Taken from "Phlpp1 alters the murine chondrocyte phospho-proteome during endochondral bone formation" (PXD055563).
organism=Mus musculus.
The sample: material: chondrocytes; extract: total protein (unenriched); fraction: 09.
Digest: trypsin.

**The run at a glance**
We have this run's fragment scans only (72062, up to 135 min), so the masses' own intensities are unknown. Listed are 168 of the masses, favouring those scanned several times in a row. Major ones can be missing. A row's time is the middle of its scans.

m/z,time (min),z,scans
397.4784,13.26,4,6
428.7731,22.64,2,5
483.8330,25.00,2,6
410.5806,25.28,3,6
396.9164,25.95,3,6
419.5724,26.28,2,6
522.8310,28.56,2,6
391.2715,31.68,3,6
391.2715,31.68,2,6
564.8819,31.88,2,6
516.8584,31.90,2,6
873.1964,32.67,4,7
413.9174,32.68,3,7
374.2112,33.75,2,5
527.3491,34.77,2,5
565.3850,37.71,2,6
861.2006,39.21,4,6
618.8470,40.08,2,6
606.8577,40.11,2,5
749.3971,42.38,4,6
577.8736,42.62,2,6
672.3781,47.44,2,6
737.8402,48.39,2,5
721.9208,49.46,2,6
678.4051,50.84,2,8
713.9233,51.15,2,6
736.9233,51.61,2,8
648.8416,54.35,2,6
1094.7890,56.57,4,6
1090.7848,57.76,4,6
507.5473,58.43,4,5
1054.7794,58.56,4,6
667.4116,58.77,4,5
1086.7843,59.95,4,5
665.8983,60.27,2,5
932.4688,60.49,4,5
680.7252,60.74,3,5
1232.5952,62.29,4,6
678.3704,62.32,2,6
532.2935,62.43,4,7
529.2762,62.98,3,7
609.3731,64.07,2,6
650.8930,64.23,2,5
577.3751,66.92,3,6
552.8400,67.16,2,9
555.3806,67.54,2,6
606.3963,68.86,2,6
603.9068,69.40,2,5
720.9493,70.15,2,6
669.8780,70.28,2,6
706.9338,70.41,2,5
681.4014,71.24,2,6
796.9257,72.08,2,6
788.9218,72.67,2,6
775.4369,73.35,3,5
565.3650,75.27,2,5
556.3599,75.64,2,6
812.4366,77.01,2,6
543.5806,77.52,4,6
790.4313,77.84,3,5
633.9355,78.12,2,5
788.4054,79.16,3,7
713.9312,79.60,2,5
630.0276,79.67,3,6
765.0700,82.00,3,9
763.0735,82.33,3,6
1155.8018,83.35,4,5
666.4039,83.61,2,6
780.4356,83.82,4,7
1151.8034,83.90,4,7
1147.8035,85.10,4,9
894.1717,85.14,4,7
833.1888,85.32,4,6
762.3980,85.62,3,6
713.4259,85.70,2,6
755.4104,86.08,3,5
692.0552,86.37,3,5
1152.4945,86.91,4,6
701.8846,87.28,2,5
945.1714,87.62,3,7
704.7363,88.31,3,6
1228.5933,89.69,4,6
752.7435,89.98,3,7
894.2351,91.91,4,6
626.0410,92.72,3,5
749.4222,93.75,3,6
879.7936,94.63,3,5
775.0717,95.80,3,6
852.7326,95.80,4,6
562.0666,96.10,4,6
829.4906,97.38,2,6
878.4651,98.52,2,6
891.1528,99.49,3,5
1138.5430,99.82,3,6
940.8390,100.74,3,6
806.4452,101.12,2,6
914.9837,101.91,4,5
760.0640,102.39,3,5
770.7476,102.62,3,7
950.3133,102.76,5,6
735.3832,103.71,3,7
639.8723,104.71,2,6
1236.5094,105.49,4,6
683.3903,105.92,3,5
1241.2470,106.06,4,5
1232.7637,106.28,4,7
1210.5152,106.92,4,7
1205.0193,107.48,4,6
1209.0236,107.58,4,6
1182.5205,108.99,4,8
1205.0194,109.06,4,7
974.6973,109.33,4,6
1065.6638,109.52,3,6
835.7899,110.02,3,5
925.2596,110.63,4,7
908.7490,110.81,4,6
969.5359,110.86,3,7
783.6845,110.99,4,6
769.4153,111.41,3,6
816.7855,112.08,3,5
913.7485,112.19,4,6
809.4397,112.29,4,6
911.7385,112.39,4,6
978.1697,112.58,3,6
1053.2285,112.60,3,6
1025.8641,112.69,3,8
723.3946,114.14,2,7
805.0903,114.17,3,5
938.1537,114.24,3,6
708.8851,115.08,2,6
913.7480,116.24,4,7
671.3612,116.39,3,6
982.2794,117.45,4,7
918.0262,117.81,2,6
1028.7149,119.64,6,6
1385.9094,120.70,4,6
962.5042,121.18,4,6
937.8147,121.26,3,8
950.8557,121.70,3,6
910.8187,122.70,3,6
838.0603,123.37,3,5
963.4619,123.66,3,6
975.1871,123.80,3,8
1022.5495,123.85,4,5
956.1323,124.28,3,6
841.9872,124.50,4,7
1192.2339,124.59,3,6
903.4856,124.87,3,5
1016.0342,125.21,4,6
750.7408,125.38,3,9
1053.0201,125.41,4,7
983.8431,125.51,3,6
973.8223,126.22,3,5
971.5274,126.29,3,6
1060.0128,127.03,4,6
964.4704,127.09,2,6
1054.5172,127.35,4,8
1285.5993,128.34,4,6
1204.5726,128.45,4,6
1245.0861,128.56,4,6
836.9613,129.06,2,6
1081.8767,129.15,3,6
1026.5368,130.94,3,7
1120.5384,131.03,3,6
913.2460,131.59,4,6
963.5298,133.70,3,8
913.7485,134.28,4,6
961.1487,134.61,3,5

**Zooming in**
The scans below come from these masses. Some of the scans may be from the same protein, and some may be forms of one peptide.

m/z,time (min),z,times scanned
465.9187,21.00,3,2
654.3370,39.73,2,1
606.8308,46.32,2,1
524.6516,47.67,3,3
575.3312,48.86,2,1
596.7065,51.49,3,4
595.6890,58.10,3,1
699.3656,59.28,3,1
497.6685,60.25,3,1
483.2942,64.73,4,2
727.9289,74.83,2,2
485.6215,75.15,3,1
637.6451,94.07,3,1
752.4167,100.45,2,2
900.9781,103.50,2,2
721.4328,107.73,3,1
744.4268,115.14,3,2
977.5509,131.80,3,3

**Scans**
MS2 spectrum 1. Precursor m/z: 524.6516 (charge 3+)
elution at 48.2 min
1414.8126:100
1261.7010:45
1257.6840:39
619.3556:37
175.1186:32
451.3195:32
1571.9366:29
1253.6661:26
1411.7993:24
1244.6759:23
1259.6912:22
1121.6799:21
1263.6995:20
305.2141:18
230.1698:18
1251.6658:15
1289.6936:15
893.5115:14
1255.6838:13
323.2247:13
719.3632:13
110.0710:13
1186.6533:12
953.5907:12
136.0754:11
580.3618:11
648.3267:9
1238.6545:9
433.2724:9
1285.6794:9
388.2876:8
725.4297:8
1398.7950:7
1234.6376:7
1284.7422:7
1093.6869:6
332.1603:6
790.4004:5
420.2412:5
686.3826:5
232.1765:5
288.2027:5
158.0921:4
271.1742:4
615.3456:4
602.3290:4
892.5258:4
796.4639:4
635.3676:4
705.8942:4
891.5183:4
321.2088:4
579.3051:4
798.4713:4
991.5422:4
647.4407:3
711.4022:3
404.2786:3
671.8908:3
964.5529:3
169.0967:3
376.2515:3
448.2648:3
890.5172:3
Fragment assignments: y5 at 619.3556, y1 at 175.1186, precursor at 1571.9366, b5 at 1121.6799, whole tag at 305.2141, b3 at 953.5907, Y immonium at 136.0754, b6 at 1284.7422, a5 at 1093.6869, y2 at 288.2027, y1-NH3 at 158.0921, y2-NH3 at 271.1742, y5-NH3 at 602.3290
Leading candidate: [+304.2071]-SK[+304.2071]EPAYIR
Certainty: 99%
Protein: Unconventional myosin-Ic (Myo1c, Q9WTI7)

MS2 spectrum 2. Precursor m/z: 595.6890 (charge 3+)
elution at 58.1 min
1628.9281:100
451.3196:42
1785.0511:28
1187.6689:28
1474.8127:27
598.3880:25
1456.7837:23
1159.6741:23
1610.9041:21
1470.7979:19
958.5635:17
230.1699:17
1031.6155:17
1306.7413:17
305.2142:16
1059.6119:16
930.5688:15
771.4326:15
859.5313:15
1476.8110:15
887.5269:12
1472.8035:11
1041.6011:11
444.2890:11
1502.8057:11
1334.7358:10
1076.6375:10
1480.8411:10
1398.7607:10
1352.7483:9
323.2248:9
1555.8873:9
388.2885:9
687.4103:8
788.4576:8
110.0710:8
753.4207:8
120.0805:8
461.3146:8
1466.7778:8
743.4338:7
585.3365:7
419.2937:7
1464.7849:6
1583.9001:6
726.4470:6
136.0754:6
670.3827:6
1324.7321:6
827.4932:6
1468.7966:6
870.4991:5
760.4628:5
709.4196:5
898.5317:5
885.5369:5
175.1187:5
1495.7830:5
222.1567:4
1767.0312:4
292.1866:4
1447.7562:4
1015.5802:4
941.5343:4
Fragment assignments: y1 at 451.3196, precursor at 1785.0511, b8 at 1187.6689, y2 at 598.3880, a8 at 1159.6741, b6 at 958.5635, a7 at 1031.6155, y9-H2O at 1306.7413, whole tag at 305.2142, b7 at 1059.6119, a6 at 930.5688, b4-NH3 at 771.4326, a5 at 859.5313, b5 at 887.5269, b7-H2O at 1041.6011, b9 at 1334.7358, b3 at 687.4103, b4 at 788.4576, F immonium at 120.0805, b1 at 461.3146, b8-H2O²⁺ at 585.3365, y3 at 726.4470, b3-NH3 at 670.3827, y9 at 1324.7321, y4 at 827.4932, b5-NH3 at 870.4991, a4 at 760.4628, y3-NH3 at 709.4196, y5 at 898.5317, b6-NH3 at 941.5343
Leading candidate: [+304.2071]-RPETVATQFK[+304.2071]
Certainty: 99%
Protein: Unconventional myosin-Ic (Myo1c, Q9WTI7)

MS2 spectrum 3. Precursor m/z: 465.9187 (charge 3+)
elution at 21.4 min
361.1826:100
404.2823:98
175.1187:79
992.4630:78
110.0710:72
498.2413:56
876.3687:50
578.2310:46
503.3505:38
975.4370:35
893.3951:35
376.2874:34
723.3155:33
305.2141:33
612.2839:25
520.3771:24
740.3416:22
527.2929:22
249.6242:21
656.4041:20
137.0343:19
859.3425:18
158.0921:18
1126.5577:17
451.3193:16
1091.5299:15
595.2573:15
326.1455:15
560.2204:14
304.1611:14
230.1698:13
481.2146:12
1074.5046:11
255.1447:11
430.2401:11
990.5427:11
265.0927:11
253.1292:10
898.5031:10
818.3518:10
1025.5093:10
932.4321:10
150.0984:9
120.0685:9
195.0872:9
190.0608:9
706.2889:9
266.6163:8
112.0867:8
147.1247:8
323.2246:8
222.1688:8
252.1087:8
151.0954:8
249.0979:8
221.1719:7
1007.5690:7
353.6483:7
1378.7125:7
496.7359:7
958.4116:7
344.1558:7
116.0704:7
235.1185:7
Fragment assignments: y3 at 361.1826, b1 at 404.2823, y1 at 175.1187, y8 at 992.4630, H immonium at 110.0710, y4 at 498.2413, y7-NH3 at 876.3687, b2 at 503.3505, y8-NH3 at 975.4370, y7 at 893.3951, a1 at 376.2874, y6-NH3 at 723.3155, whole tag at 305.2141, y5 at 612.2839, y6 at 740.3416, y4²⁺ at 249.6242, b3 at 656.4041, y1-NH3 at 158.0921, y5-NH3 at 595.2573, y2 at 304.1611, y4-NH3 at 481.2146, int. VH[+15.9949] at 253.1292, b5 at 898.5031, int. HG at 195.0872, R-NH3 immonium at 112.0867, int. NH at 252.1087, y8²⁺ at 496.7359, y3-NH3 at 344.1558
Leading candidate: [+304.2071]-VVH[+15.9949]QNHGER
Certainty: 90%
Protein: Unconventional myosin-Ic (Myo1c, Q9WTI7)

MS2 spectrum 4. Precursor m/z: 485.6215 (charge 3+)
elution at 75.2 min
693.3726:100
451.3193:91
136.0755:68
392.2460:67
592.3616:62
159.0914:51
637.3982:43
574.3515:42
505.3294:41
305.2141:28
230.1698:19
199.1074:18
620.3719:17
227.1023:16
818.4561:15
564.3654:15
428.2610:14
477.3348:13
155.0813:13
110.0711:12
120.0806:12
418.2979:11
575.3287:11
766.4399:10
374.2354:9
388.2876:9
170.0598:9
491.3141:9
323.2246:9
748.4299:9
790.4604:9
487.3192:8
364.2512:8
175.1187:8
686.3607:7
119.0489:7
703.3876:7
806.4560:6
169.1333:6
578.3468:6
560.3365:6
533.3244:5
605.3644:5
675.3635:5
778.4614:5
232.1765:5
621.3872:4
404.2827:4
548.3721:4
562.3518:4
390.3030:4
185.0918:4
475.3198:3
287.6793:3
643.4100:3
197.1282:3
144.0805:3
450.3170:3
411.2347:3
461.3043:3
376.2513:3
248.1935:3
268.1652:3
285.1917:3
Fragment assignments: y1 at 451.3193, b1 at 392.2460, b3 at 592.3616, W immonium at 159.0914, y2 at 637.3982, b3-H2O at 574.3515, b2 at 505.3294, whole tag at 305.2141, int. PE-CO at 199.1074, y2-NH3 at 620.3719, int. PE at 227.1023, b5 at 818.4561, a3 at 564.3654, a2 at 477.3348, y3 at 766.4399, y3-H2O at 748.4299, a5 at 790.4604, b2-H2O at 487.3192, a1 at 364.2512, int. SP at 185.0918
Leading candidate: [+304.2071]-SISPEWK[+304.2071]
Certainty: 99%
Protein: Unconventional myosin-Ic (Myo1c, Q9WTI7)

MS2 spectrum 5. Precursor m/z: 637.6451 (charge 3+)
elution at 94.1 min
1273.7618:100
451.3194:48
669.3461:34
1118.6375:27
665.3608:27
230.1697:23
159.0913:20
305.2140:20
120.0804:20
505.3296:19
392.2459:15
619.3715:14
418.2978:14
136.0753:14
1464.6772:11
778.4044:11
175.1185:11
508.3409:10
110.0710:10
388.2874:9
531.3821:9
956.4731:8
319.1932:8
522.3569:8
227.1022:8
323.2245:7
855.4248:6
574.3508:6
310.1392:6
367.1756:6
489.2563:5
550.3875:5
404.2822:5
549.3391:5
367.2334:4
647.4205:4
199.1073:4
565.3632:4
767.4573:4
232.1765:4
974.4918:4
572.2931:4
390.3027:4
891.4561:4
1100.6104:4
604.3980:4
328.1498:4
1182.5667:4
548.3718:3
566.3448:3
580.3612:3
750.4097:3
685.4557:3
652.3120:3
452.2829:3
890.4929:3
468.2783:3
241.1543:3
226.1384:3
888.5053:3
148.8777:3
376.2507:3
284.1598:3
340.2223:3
Fragment assignments: y6-CH4SO at 669.3461, b3 at 665.3608, W immonium at 159.0913, whole tag at 305.2140, b2 at 505.3296, b1 at 392.2459, y1 at 175.1185, y8-CH4SO at 956.4731, y7-CH4SO at 855.4248, y5-NH3²⁺ at 310.1392, y6²⁺ at 367.1756, y4 at 489.2563, b6-H2O at 974.4918, y5-CH4SO at 572.2931, b5 at 891.4561, y10-CH4SO at 1182.5667
Leading candidate: [+304.2071]-SLC[+57.0215]PETWPM[+15.9949]WAGR
Certainty: 90%
Also possible: [+304.2071]-SLC[+57.0215]PETWP[+15.9949]MWAGR - 10%
Too few site-determining ions to place the modification firmly.
Protein: Unconventional myosin-Ic (Myo1c, Q9WTI7)

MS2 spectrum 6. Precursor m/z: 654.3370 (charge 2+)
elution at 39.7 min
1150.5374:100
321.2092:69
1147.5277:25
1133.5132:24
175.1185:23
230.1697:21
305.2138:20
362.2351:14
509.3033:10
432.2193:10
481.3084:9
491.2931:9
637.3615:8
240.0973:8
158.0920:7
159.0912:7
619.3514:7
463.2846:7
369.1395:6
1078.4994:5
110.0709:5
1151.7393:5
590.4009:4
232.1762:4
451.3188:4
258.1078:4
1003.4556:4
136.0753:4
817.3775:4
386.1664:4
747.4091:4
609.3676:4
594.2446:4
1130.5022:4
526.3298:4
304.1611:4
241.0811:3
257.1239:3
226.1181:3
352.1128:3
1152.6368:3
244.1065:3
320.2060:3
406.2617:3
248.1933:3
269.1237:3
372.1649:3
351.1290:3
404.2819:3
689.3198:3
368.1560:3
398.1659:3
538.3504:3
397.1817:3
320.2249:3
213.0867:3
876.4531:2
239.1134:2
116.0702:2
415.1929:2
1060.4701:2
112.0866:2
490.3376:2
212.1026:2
Fragment assignments: y1 at 175.1185, whole tag at 305.2138, y3 at 432.2193, b1 at 491.2931, y1-NH3 at 158.0920, W immonium at 159.0912, b2 at 619.3514, y6 at 817.3775, b3 at 747.4091, y2 at 304.1611, y5 at 689.3198, b4 at 876.4531, y3-NH3 at 415.1929, R-NH3 immonium at 112.0866
Leading candidate: [+304.2071]-WQQEQER
Certainty: 99%
Protein: LIM and calponin homology domains-containing protein 1 (Limch1, Q3UH68)

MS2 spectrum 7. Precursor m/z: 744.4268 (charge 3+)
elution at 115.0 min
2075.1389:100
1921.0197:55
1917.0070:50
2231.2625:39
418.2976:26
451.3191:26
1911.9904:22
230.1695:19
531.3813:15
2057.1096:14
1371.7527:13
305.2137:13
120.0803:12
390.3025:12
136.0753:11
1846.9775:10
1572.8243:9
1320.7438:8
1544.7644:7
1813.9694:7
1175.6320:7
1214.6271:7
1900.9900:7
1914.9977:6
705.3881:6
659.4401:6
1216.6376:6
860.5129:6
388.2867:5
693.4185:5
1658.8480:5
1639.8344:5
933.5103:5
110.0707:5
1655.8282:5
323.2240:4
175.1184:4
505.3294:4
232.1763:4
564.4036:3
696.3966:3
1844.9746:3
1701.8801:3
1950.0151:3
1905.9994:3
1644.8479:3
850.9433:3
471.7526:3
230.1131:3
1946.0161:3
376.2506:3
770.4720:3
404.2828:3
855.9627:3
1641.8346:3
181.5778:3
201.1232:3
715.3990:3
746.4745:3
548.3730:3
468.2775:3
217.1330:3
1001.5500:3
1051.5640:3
Fragment assignments: precursor at 2231.2625, b1 at 418.2976, y1 at 451.3191, b2 at 531.3813, y10 at 1371.7527, whole tag at 305.2137, F immonium at 120.0803, a1 at 390.3025, y12 at 1572.8243, b9 at 1320.7438, y14 at 1813.9694, y8 at 1175.6320, b3 at 659.4401, b5 at 860.5129, y4 at 693.4185, y2-NH3 at 505.3294, y13²⁺ at 850.9433, b4 at 746.4745
Leading candidate: [+304.2071]-LLQSNPVLEAFGNAK[+304.2071] and a sodium ion in place of a proton (+21.982 Da), position not fixed by the fragments
Certainty: 90%
Protein: Unconventional myosin-Ic (Myo1c, Q9WTI7) (or a close relative)

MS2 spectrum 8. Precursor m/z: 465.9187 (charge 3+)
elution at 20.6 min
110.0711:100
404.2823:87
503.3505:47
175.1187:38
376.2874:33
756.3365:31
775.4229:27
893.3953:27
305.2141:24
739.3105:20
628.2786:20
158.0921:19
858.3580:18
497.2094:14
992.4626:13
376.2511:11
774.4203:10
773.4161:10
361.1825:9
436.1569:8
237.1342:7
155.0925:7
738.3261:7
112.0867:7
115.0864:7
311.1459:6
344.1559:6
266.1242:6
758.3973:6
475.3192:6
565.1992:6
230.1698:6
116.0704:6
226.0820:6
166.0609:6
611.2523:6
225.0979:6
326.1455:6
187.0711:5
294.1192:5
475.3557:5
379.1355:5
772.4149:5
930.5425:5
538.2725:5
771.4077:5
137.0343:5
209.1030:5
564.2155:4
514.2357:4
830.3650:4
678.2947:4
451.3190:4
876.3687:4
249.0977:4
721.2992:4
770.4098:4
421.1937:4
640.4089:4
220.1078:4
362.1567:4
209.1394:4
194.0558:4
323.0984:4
The same precursor as scan 3. A modification may sit on another residue here, which would move the fragments between the two sites. Recurring here: that scan's b1, b2, y1, y3, y7 and y8.
Fragment assignments: H immonium at 110.0711, b1 at 404.2823, b2 at 503.3505, y1 at 175.1187, a1 at 376.2874, y6 at 756.3365, y7 at 893.3953, whole tag at 305.2141, y6-NH3 at 739.3105, y5 at 628.2786, y1-NH3 at 158.0921, y4-NH3 at 497.2094, y8 at 992.4626, y3 at 361.1825, int. VH at 237.1342, y6-H2O at 738.3261, R-NH3 immonium at 112.0867, y3-NH3 at 344.1559, int. HQ at 266.1242, y5-NH3 at 611.2523, int. GE at 187.0711, a2 at 475.3557, y4 at 514.2357, y7-NH3 at 876.3687, b3 at 640.4089, int. VH-CO at 209.1394
Leading candidate: [+304.2071]-VVHQNH[+15.9949]GER
Certainty: 90%
Protein: Unconventional myosin-Ic (Myo1c, Q9WTI7)

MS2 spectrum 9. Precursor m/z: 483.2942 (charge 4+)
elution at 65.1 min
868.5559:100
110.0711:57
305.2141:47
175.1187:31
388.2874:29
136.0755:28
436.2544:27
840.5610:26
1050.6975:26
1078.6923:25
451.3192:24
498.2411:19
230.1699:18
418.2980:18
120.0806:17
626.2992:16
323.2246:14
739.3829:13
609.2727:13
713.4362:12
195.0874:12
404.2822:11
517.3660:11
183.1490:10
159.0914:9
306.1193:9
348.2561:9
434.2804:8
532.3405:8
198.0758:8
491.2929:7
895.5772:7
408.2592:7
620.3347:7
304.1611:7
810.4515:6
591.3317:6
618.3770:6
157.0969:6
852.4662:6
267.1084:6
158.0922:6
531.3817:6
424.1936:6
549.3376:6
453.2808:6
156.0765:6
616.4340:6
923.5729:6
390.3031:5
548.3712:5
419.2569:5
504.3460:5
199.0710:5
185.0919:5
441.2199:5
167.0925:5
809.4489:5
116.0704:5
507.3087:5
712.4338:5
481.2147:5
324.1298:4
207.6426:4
Fragment assignments: b2 at 868.5559, H immonium at 110.0711, whole tag at 305.2141, y1 at 175.1187, b1 at 436.2544, a2 at 840.5610, a4 at 1050.6975, b4 at 1078.6923, y4 at 498.2411, y5 at 626.2992, y6 at 739.3829, y5-NH3 at 609.2727, int. GH at 195.0874, int. GHE-H2O at 306.1193, a1 at 408.2592, y2 at 304.1611, y7 at 852.4662, int. HE at 267.1084, y1-NH3 at 158.0922, y3-NH3 at 424.1936, y3 at 441.2199, int. GH-CO at 167.0925, y4-NH3 at 481.2147, int. GHE at 324.1298
Leading candidate: [+304.2071]-MK[+304.2071]PILLQGHER
Certainty: 99%
Protein: Eukaryotic translation initiation factor 3 subunit I (Eif3i, Q9QZD9)

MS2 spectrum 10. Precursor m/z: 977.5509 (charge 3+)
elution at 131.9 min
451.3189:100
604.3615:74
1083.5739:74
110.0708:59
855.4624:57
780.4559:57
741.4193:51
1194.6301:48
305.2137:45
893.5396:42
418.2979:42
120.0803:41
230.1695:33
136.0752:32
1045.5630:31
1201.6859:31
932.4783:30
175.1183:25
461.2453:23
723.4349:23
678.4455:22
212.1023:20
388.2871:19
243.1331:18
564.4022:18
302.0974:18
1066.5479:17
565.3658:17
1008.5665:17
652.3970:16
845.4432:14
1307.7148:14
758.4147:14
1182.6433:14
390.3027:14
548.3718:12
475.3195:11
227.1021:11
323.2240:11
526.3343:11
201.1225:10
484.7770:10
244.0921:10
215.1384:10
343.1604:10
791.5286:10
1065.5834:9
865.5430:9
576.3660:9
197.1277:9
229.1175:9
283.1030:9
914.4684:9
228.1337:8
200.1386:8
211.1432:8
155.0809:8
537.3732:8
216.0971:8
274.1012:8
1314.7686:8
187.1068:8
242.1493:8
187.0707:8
Fragment assignments: y1 at 451.3189, b5 at 780.4559, b9 at 1194.6301, whole tag at 305.2137, b6 at 893.5396, b1 at 418.2979, F immonium at 120.0803, Y immonium at 136.0752, b4 at 723.4349, y3 at 678.4455, y2 at 564.4022, int. N[+0.9840]GE at 302.0974, b2 at 565.3658, b7 at 1008.5665, b3 at 652.3970, b10 at 1307.7148, a1 at 390.3027, int. GLN[+0.9840]G at 343.1604, y4 at 791.5286, b8 at 1065.5834, a6 at 865.5430, a2 at 537.3732, int. SAG at 216.0971, int. AGL at 242.1493
Leading candidate: [+304.2071]-LFSAGLN[+0.9840]GEILEYDLQALNIK[+304.2071]
Certainty: 99%
Protein: U3 small nucleolar RNA-associated protein 4 homolog (Utp4, Q8R2N2)

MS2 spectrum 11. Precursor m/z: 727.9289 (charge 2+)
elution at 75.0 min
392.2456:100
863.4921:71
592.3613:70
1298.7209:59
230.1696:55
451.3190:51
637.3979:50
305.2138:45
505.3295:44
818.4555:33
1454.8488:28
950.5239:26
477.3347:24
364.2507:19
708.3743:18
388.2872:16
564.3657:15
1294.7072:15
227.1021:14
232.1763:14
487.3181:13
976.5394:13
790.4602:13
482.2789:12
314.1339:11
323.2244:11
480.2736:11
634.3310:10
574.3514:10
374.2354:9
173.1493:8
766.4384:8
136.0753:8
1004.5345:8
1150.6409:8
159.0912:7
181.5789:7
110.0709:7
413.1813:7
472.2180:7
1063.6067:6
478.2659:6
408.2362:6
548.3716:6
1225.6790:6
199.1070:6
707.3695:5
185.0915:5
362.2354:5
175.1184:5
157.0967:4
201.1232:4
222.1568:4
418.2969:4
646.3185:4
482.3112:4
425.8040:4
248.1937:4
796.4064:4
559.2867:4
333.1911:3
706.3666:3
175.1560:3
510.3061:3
Same neutral mass as scan 4, at another charge and at about the same time. Shared peaks include that scan's b1, b2, b3, b5, y1, y2 and y3.
Fragment assignments: b1 at 392.2456, y4 at 863.4921, b3 at 592.3613, y1 at 451.3190, y2 at 637.3979, whole tag at 305.2138, b2 at 505.3295, b5 at 818.4555, precursor at 1454.8488, y5 at 950.5239, a2 at 477.3347, a1 at 364.2507, a3 at 564.3657, int. PE at 227.1021, b2-H2O at 487.3181, a6 at 976.5394, a5 at 790.4602, int. SPE at 314.1339, b3-H2O at 574.3514, y3 at 766.4384, b6 at 1004.5345, W immonium at 159.0912, int. PEW at 413.1813, y6 at 1063.6067, int. PE-CO at 199.1070, int. SP at 185.0915, int. SP-CO at 157.0967, int. IS at 201.1232
Leading candidate: [+304.2071]-SISPEWK[+304.2071]
Certainty: 99%
Protein: Unconventional myosin-Ic (Myo1c, Q9WTI7)

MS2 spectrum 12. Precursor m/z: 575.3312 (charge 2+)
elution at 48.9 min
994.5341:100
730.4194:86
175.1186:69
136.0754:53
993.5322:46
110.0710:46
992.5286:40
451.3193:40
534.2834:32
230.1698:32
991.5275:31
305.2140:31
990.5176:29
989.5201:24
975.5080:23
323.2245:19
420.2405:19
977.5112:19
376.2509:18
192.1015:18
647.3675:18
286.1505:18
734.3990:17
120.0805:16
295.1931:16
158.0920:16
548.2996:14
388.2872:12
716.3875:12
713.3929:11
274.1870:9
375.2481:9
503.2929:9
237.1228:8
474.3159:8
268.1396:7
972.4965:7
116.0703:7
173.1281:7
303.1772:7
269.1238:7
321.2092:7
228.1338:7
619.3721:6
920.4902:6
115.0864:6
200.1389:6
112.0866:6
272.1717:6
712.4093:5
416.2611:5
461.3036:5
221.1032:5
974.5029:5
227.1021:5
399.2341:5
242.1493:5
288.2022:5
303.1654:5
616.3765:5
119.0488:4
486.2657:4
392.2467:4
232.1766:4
Fragment assignments: y6 at 730.4194, y1 at 175.1186, b2 at 534.2834, whole tag at 305.2140, b1 at 420.2405, b3 at 647.3675, y2-NH3 at 286.1505, b4 at 734.3990, y1-NH3 at 158.0920, b4-H2O at 716.3875, y6-NH3 at 713.3929, y4 at 503.2929, y2 at 303.1772, a3 at 619.3721, R-NH3 immonium at 112.0866, y6-H2O at 712.4093, y3 at 416.2611, y3-NH3 at 399.2341, y5 at 616.3765, y4-NH3 at 486.2657, a1 at 392.2467
Leading candidate: [+304.2071]-DNISLQR
Certainty: 99%
Protein: U3 small nucleolar RNA-associated protein 4 homolog (Utp4, Q8R2N2)

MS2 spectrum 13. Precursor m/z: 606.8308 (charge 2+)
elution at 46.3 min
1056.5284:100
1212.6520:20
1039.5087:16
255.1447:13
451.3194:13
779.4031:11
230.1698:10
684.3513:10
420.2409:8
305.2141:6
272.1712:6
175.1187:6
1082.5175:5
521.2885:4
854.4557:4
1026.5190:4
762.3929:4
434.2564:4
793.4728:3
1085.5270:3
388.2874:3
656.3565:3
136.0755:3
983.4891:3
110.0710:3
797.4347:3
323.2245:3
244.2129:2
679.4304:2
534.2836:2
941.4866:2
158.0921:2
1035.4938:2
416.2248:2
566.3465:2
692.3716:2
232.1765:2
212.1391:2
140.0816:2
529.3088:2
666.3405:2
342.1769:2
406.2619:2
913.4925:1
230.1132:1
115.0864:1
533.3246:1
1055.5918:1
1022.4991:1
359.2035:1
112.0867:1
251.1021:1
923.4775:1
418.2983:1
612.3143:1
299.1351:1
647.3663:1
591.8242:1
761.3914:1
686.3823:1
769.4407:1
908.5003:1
Fragment assignments: precursor at 1212.6520, y2-NH3 at 255.1447, y7 at 779.4031, b3 at 684.3513, whole tag at 305.2141, y2 at 272.1712, y1 at 175.1187, b2 at 521.2885, b5 at 854.4557, b1 at 434.2564, a3 at 656.3565, Y immonium at 136.0755, b4 at 797.4347, b6 at 941.4866, y1-NH3 at 158.0921, y4 at 416.2248, y6 at 692.3716, y5 at 529.3088, b3-H2O at 666.3405, y3-NH3 at 342.1769, a1 at 406.2619, a6 at 913.4925, y3 at 359.2035, R-NH3 immonium at 112.0867, b6-H2O at 923.4775, y7-H2O at 761.3914, a4 at 769.4407
Leading candidate: [+304.2071]-ESYIGSPR
Certainty: 99%
Protein: SUN domain-containing protein 2 (Sun2, Q8BJS4)

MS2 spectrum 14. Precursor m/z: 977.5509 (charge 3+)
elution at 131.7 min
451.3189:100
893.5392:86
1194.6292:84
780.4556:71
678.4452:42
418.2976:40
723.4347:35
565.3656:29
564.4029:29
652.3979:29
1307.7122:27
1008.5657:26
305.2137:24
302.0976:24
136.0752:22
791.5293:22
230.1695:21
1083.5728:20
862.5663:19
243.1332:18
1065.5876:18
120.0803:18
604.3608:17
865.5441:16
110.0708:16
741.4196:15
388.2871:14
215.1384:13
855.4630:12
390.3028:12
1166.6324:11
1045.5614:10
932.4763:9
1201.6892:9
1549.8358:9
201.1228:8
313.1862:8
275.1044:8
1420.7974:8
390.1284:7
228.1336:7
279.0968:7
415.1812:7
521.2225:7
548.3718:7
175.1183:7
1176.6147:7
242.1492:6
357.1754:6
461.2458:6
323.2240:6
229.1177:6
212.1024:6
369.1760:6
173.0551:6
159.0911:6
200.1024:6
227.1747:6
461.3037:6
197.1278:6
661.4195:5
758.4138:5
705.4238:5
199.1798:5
Same precursor as scan 10 and at about the same time. The peaks in common include scan 10's b7, b8, b9, b10, y1, y2, y3 and y4.
Fragment assignments: y1 at 451.3189, b6 at 893.5392, b9 at 1194.6292, b5 at 780.4556, y3 at 678.4452, b1 at 418.2976, b4 at 723.4347, b2 at 565.3656, y2 at 564.4029, b3 at 652.3979, b10 at 1307.7122, b7 at 1008.5657, whole tag at 305.2137, int. N[+0.9840]GE at 302.0976, Y immonium at 136.0752, y4 at 791.5293, y5 at 862.5663, int. EI at 243.1332, b8 at 1065.5876, F immonium at 120.0803, a6 at 865.5441, int. EI-CO at 215.1384, a1 at 390.3028, a9 at 1166.6324, b12 at 1549.8358, int. LN[+0.9840]-CO at 201.1228, int. LQA at 313.1862, b11 at 1420.7974, int. LN at 228.1336, int. YD at 279.0968, int. LN[+0.9840]GE at 415.1812, int. LEYD at 521.2225, b9-H2O at 1176.6147, int. LQ at 242.1492, int. DLQ at 357.1754, int. LN[+0.9840] at 229.1177, int. N[+0.9840]G at 173.0551, int. QA at 200.1024, int. IL at 227.1747, y3-NH3 at 661.4195, b4-H2O at 705.4238, int. IL-CO at 199.1798
Leading candidate: [+304.2071]-LFSAGLN[+0.9840]GEILEYDLQALNIK[+304.2071]
Certainty: 99%
Protein: U3 small nucleolar RNA-associated protein 4 homolog (Utp4, Q8R2N2)

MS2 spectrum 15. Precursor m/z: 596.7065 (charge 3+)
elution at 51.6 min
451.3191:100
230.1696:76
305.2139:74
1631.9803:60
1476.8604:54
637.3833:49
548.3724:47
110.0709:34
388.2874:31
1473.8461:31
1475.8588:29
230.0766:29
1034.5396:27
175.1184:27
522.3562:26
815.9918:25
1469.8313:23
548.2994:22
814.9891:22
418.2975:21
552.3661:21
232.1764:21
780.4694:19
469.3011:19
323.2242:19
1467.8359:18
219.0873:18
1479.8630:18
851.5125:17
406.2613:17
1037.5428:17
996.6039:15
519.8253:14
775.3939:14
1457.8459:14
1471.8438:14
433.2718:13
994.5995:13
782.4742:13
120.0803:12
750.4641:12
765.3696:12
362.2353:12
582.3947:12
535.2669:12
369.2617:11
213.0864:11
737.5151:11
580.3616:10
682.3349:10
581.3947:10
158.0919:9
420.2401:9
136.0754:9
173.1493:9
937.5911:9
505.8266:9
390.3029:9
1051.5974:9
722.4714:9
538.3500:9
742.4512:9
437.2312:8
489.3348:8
Fragment assignments: y1 at 451.3191, whole tag at 305.2139, y3 at 637.3833, b3²⁺ at 469.3011, y5 at 851.5125, b4²⁺ at 519.8253, y4 at 750.4641, b1²⁺ at 369.2617, b1 at 737.5151, y2 at 580.3616, b3 at 937.5911, y7 at 1051.5974
Leading candidate: [+304.2071]-K[+304.2071]AETIGEK[+304.2071]
Certainty: 99%
Protein: High mobility group protein HMGI-C (Hmga2, P52927)

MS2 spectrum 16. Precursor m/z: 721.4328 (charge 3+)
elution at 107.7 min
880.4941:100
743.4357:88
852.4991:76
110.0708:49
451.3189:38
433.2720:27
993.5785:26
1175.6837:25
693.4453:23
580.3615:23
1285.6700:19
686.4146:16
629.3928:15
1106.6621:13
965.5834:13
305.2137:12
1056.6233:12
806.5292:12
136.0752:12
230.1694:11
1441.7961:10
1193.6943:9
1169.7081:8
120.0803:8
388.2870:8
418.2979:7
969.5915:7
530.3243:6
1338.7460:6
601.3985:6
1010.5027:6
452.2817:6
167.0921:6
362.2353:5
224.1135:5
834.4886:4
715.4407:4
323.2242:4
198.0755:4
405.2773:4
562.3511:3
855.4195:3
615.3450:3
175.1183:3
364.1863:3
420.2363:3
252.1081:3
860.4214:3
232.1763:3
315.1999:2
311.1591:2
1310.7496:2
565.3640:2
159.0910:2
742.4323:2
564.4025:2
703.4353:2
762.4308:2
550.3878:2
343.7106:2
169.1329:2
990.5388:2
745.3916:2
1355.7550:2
Fragment assignments: b7 at 880.4941, b6 at 743.4357, a7 at 852.4991, H immonium at 110.0708, y1 at 451.3189, b2 at 433.2720, b8 at 993.5785, b10-H2O at 1175.6837, y3 at 693.4453, y2 at 580.3615, b5 at 686.4146, b4 at 629.3928, b9 at 1106.6621, a8 at 965.5834, whole tag at 305.2137, y6 at 1056.6233, y4 at 806.5292, Y immonium at 136.0752, b10 at 1193.6943, y7 at 1169.7081, y5 at 969.5915, b3 at 530.3243, b11-H2O at 1338.7460, a4 at 601.3985, b1 at 362.2353, a6 at 715.4407, a2 at 405.2773, y2-H2O at 562.3511, int. LSY at 364.1863, int. GGH at 252.1081
Leading candidate: [+304.2071]-GAPVGGHILSYLLEK[+304.2071]
Certainty: 99%
Protein: Unconventional myosin-Ic (Myo1c, Q9WTI7)

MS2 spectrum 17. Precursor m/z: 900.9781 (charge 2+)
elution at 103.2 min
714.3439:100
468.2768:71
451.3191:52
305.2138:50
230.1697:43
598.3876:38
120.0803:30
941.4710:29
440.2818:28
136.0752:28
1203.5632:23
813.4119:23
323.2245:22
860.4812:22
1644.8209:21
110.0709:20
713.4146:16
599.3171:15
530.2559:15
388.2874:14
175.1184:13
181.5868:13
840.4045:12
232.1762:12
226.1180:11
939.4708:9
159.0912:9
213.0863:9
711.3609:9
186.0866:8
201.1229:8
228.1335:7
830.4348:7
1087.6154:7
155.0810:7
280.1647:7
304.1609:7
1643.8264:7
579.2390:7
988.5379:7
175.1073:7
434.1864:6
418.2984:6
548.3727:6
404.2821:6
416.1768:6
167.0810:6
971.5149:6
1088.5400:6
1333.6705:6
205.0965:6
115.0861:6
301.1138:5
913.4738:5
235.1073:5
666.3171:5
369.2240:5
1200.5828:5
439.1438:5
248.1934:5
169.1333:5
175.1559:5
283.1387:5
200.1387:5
Fragment assignments: b3 at 714.3439, b1 at 468.2768, y1 at 451.3191, whole tag at 305.2138, y2 at 598.3876, F immonium at 120.0803, b5 at 941.4710, a1 at 440.2818, Y immonium at 136.0752, b7 at 1203.5632, b4 at 813.4119, y4 at 860.4812, y3 at 713.4146, b2 at 599.3171, int. VQ at 228.1335, y6 at 1087.6154, y5 at 988.5379, y5-NH3 at 971.5149, b6 at 1088.5400, y8 at 1333.6705, a5 at 913.4738, int. VQ-CO at 200.1387
Leading candidate: [+304.2071]-YMDVQFDFK[+304.2071]
Certainty: 99%
Protein: Unconventional myosin-Ic (Myo1c, Q9WTI7)

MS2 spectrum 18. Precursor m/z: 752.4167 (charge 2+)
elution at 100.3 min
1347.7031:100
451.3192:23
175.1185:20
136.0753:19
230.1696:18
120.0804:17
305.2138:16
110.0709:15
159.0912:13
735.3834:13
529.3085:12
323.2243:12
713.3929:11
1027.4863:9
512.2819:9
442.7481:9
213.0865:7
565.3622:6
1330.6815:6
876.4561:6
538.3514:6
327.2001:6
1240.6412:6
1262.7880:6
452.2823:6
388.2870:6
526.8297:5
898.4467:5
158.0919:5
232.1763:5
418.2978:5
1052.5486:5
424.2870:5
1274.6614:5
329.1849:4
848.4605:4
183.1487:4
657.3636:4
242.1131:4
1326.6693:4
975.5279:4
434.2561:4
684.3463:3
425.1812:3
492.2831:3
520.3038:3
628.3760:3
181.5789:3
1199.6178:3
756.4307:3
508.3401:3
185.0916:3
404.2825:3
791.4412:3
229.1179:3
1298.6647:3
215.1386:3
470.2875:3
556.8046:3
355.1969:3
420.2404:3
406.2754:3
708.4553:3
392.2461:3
Fragment assignments: y1 at 175.1185, Y immonium at 136.0753, F immonium at 120.0804, whole tag at 305.2138, y5 at 529.3085, b3 at 713.3929, y5-NH3 at 512.2819, b4 at 876.4561, b1 at 452.2823, y1-NH3 at 158.0919, y9 at 1052.5486, a1 at 424.2870, a4 at 848.4605, int. PSG at 242.1131, b5 at 975.5279, int. FNY at 425.1812, y6 at 628.3760, y7 at 791.4412, int. PSGI at 355.1969
Leading candidate: [+304.2071]-FFNYVPSGIR
Certainty: 99%
Protein: U3 small nucleolar RNA-associated protein 4 homolog (Utp4, Q8R2N2)

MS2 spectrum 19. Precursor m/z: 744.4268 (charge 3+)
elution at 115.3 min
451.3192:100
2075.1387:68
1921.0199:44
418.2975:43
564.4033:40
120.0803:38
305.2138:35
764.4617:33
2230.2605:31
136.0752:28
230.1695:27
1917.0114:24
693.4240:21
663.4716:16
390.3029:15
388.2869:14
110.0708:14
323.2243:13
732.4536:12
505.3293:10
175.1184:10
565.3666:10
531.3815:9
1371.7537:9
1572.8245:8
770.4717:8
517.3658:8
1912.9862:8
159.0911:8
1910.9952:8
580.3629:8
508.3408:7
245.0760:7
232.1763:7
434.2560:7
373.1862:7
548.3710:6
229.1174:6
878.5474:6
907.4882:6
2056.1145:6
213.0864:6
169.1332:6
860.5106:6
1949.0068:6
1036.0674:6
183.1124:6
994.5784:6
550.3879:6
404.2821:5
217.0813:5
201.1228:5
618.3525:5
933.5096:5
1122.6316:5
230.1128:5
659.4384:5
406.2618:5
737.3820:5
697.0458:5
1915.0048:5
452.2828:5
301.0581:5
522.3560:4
The same precursor as scan 7 and at about the same time. Shared peaks include that scan's b1, b2, b3, b5, y1, y4, y10 and y12.
Fragment assignments: y1 at 451.3192, b1 at 418.2975, F immonium at 120.0803, whole tag at 305.2138, y4 at 693.4240, a1 at 390.3029, y2-NH3 at 505.3293, b2 at 531.3815, y10 at 1371.7537, y12 at 1572.8245, y14²⁺ at 907.4882, b5 at 860.5106, b3 at 659.4384, y2 at 522.3560
Leading candidate: [+304.2071]-LLQSNPVLEAFGNAK[+304.2071] and a sodium ion in place of a proton (+21.982 Da), position not fixed by the fragments
Certainty: 90%
Protein: Unconventional myosin-Ic (Myo1c, Q9WTI7) (or a close relative)

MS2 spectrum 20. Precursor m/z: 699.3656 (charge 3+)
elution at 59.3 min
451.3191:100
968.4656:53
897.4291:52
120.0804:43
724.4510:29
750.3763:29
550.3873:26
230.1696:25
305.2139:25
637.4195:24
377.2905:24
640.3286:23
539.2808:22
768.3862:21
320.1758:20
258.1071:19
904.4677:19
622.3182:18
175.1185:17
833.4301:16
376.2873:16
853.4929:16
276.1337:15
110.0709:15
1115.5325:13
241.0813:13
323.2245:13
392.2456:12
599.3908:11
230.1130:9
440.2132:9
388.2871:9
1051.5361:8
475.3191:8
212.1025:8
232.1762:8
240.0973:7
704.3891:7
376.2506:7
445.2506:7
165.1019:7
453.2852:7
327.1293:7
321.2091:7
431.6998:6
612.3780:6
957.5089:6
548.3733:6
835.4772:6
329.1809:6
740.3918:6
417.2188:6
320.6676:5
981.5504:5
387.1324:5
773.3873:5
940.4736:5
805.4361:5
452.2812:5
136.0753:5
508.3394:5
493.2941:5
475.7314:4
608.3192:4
Fragment assignments: y1 at 451.3191, b6 at 968.4656, b5 at 897.4291, F immonium at 120.0804, y4 at 724.4510, b4-H2O at 750.3763, y2 at 550.3873, whole tag at 305.2139, y3 at 637.4195, b3 at 640.3286, b2 at 539.2808, b4 at 768.3862, int. QE at 258.1071, b6-CH4SO at 904.4677, b3-H2O at 622.3182, b5-CH4SO at 833.4301, y5 at 853.4929, int. FQ at 276.1337, b7 at 1115.5325, b1 at 392.2456, int. TQ at 230.1130, b7-CH4SO at 1051.5361, int. TQ-H2O at 212.1025, int. QE-H2O at 240.0973, b4-CH4SO at 704.3891, y5-H2O at 835.4772, a4 at 740.3918, y6 at 981.5504, a6 at 940.4736
Leading candidate: [+304.2071]-SM[+15.9949]TQEAFQESSVK[+304.2071]
Certainty: 99%
Protein: SUN domain-containing protein 2 (Sun2, Q8BJS4)

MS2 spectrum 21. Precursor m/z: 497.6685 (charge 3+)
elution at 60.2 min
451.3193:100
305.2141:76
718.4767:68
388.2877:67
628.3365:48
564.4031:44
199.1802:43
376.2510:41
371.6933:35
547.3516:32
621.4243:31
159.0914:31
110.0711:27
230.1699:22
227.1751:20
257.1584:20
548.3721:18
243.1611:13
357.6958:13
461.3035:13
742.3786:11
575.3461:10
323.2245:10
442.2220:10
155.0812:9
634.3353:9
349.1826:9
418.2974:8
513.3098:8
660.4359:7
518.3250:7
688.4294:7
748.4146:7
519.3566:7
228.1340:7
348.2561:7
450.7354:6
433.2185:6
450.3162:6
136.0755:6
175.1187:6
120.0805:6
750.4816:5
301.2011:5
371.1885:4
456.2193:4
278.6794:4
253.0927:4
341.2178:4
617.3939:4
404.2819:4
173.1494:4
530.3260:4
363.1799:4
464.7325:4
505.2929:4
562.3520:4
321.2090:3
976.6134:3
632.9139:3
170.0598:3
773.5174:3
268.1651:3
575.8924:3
Fragment assignments: y1 at 451.3193, whole tag at 305.2141, y4 at 718.4767, y2 at 564.4031, a2 at 199.1802, y3 at 621.4243, b2 at 227.1751, int. LNK[+304.2071] at 660.4359, b3 at 341.2178, y6²⁺ at 632.9139, b4 at 773.5174, int. PGL at 268.1651, y5²⁺ at 575.8924
Leading candidate: LLNK[+304.2071]PGLK[+304.2071]
Certainty: 50%
Also possible: ILNK[+304.2071]PGLK[+304.2071] - 50%
The I/L forms fit the peaks equally well.
Protein: Aldo-keto reductase family 1 member B1 (Akr1b1, P45376) (or a close relative)

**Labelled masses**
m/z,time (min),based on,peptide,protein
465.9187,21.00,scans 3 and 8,[+304.2071]-VVH[+15.9949]QNHGER,Myo1c
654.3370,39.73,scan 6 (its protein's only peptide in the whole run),[+304.2071]-WQQEQER,Limch1 (rests on one peptide)
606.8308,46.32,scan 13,[+304.2071]-ESYIGSPR,Sun2
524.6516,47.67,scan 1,[+304.2071]-SK[+304.2071]EPAYIR,Myo1c
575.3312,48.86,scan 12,[+304.2071]-DNISLQR,Utp4
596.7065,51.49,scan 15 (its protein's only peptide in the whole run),[+304.2071]-K[+304.2071]AETIGEK[+304.2071],Hmga2 (rests on one peptide)
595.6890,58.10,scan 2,[+304.2071]-RPETVATQFK[+304.2071],Myo1c
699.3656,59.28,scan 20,[+304.2071]-SM[+15.9949]TQEAFQESSVK[+304.2071],Sun2
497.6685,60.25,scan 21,LLNK[+304.2071]PGLK[+304.2071] (I or L uncertain),Akr1b1 (or a close relative)
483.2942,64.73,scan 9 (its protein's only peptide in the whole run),[+304.2071]-MK[+304.2071]PILLQGHER,Eif3i (rests on one peptide)
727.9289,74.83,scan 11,[+304.2071]-SISPEWK[+304.2071],Myo1c
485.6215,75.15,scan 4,[+304.2071]-SISPEWK[+304.2071],Myo1c
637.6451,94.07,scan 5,[+304.2071]-SLC[+57.0215]PETWPM[+15.9949]WAGR (site uncertain),Myo1c
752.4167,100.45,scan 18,[+304.2071]-FFNYVPSGIR,Utp4
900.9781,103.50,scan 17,[+304.2071]-YMDVQFDFK[+304.2071],Myo1c
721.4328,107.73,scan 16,[+304.2071]-GAPVGGHILSYLLEK[+304.2071],Myo1c
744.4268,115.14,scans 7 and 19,"[+304.2071]-LLQSNPVLEAFGNAK[+304.2071] and a sodium ion in place of a proton (+21.982 Da), position not fixed by the fragments",Myo1c (or a close relative)
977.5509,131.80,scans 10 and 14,[+304.2071]-LFSAGLN[+0.9840]GEILEYDLQALNIK[+304.2071],Utp4

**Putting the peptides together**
- Scans 1, 2, 3, 4, 5, 7, 8, 11, 16, 17 and 19: 8 peptides of Unconventional myosin-Ic (Myo1c, Q9WTI7). These scans cover residues 174-188, 201-224, 227-235, 596-605, 617-624, 677-689 and 862-868 of its 1063 residues. 1 of the peptides could also come from a close relative.
- Scans 10, 12, 14 and 18: 3 peptides of U3 small nucleolar RNA-associated protein 4 homolog (Utp4, Q8R2N2). These scans cover residues 11-20, 74-94 and 423-429 of its 686 residues.
- Scans 13 and 20: 2 peptides of SUN domain-containing protein 2 (Sun2, Q8BJS4). These scans cover residues 78-85 and 411-423 of its 731 residues.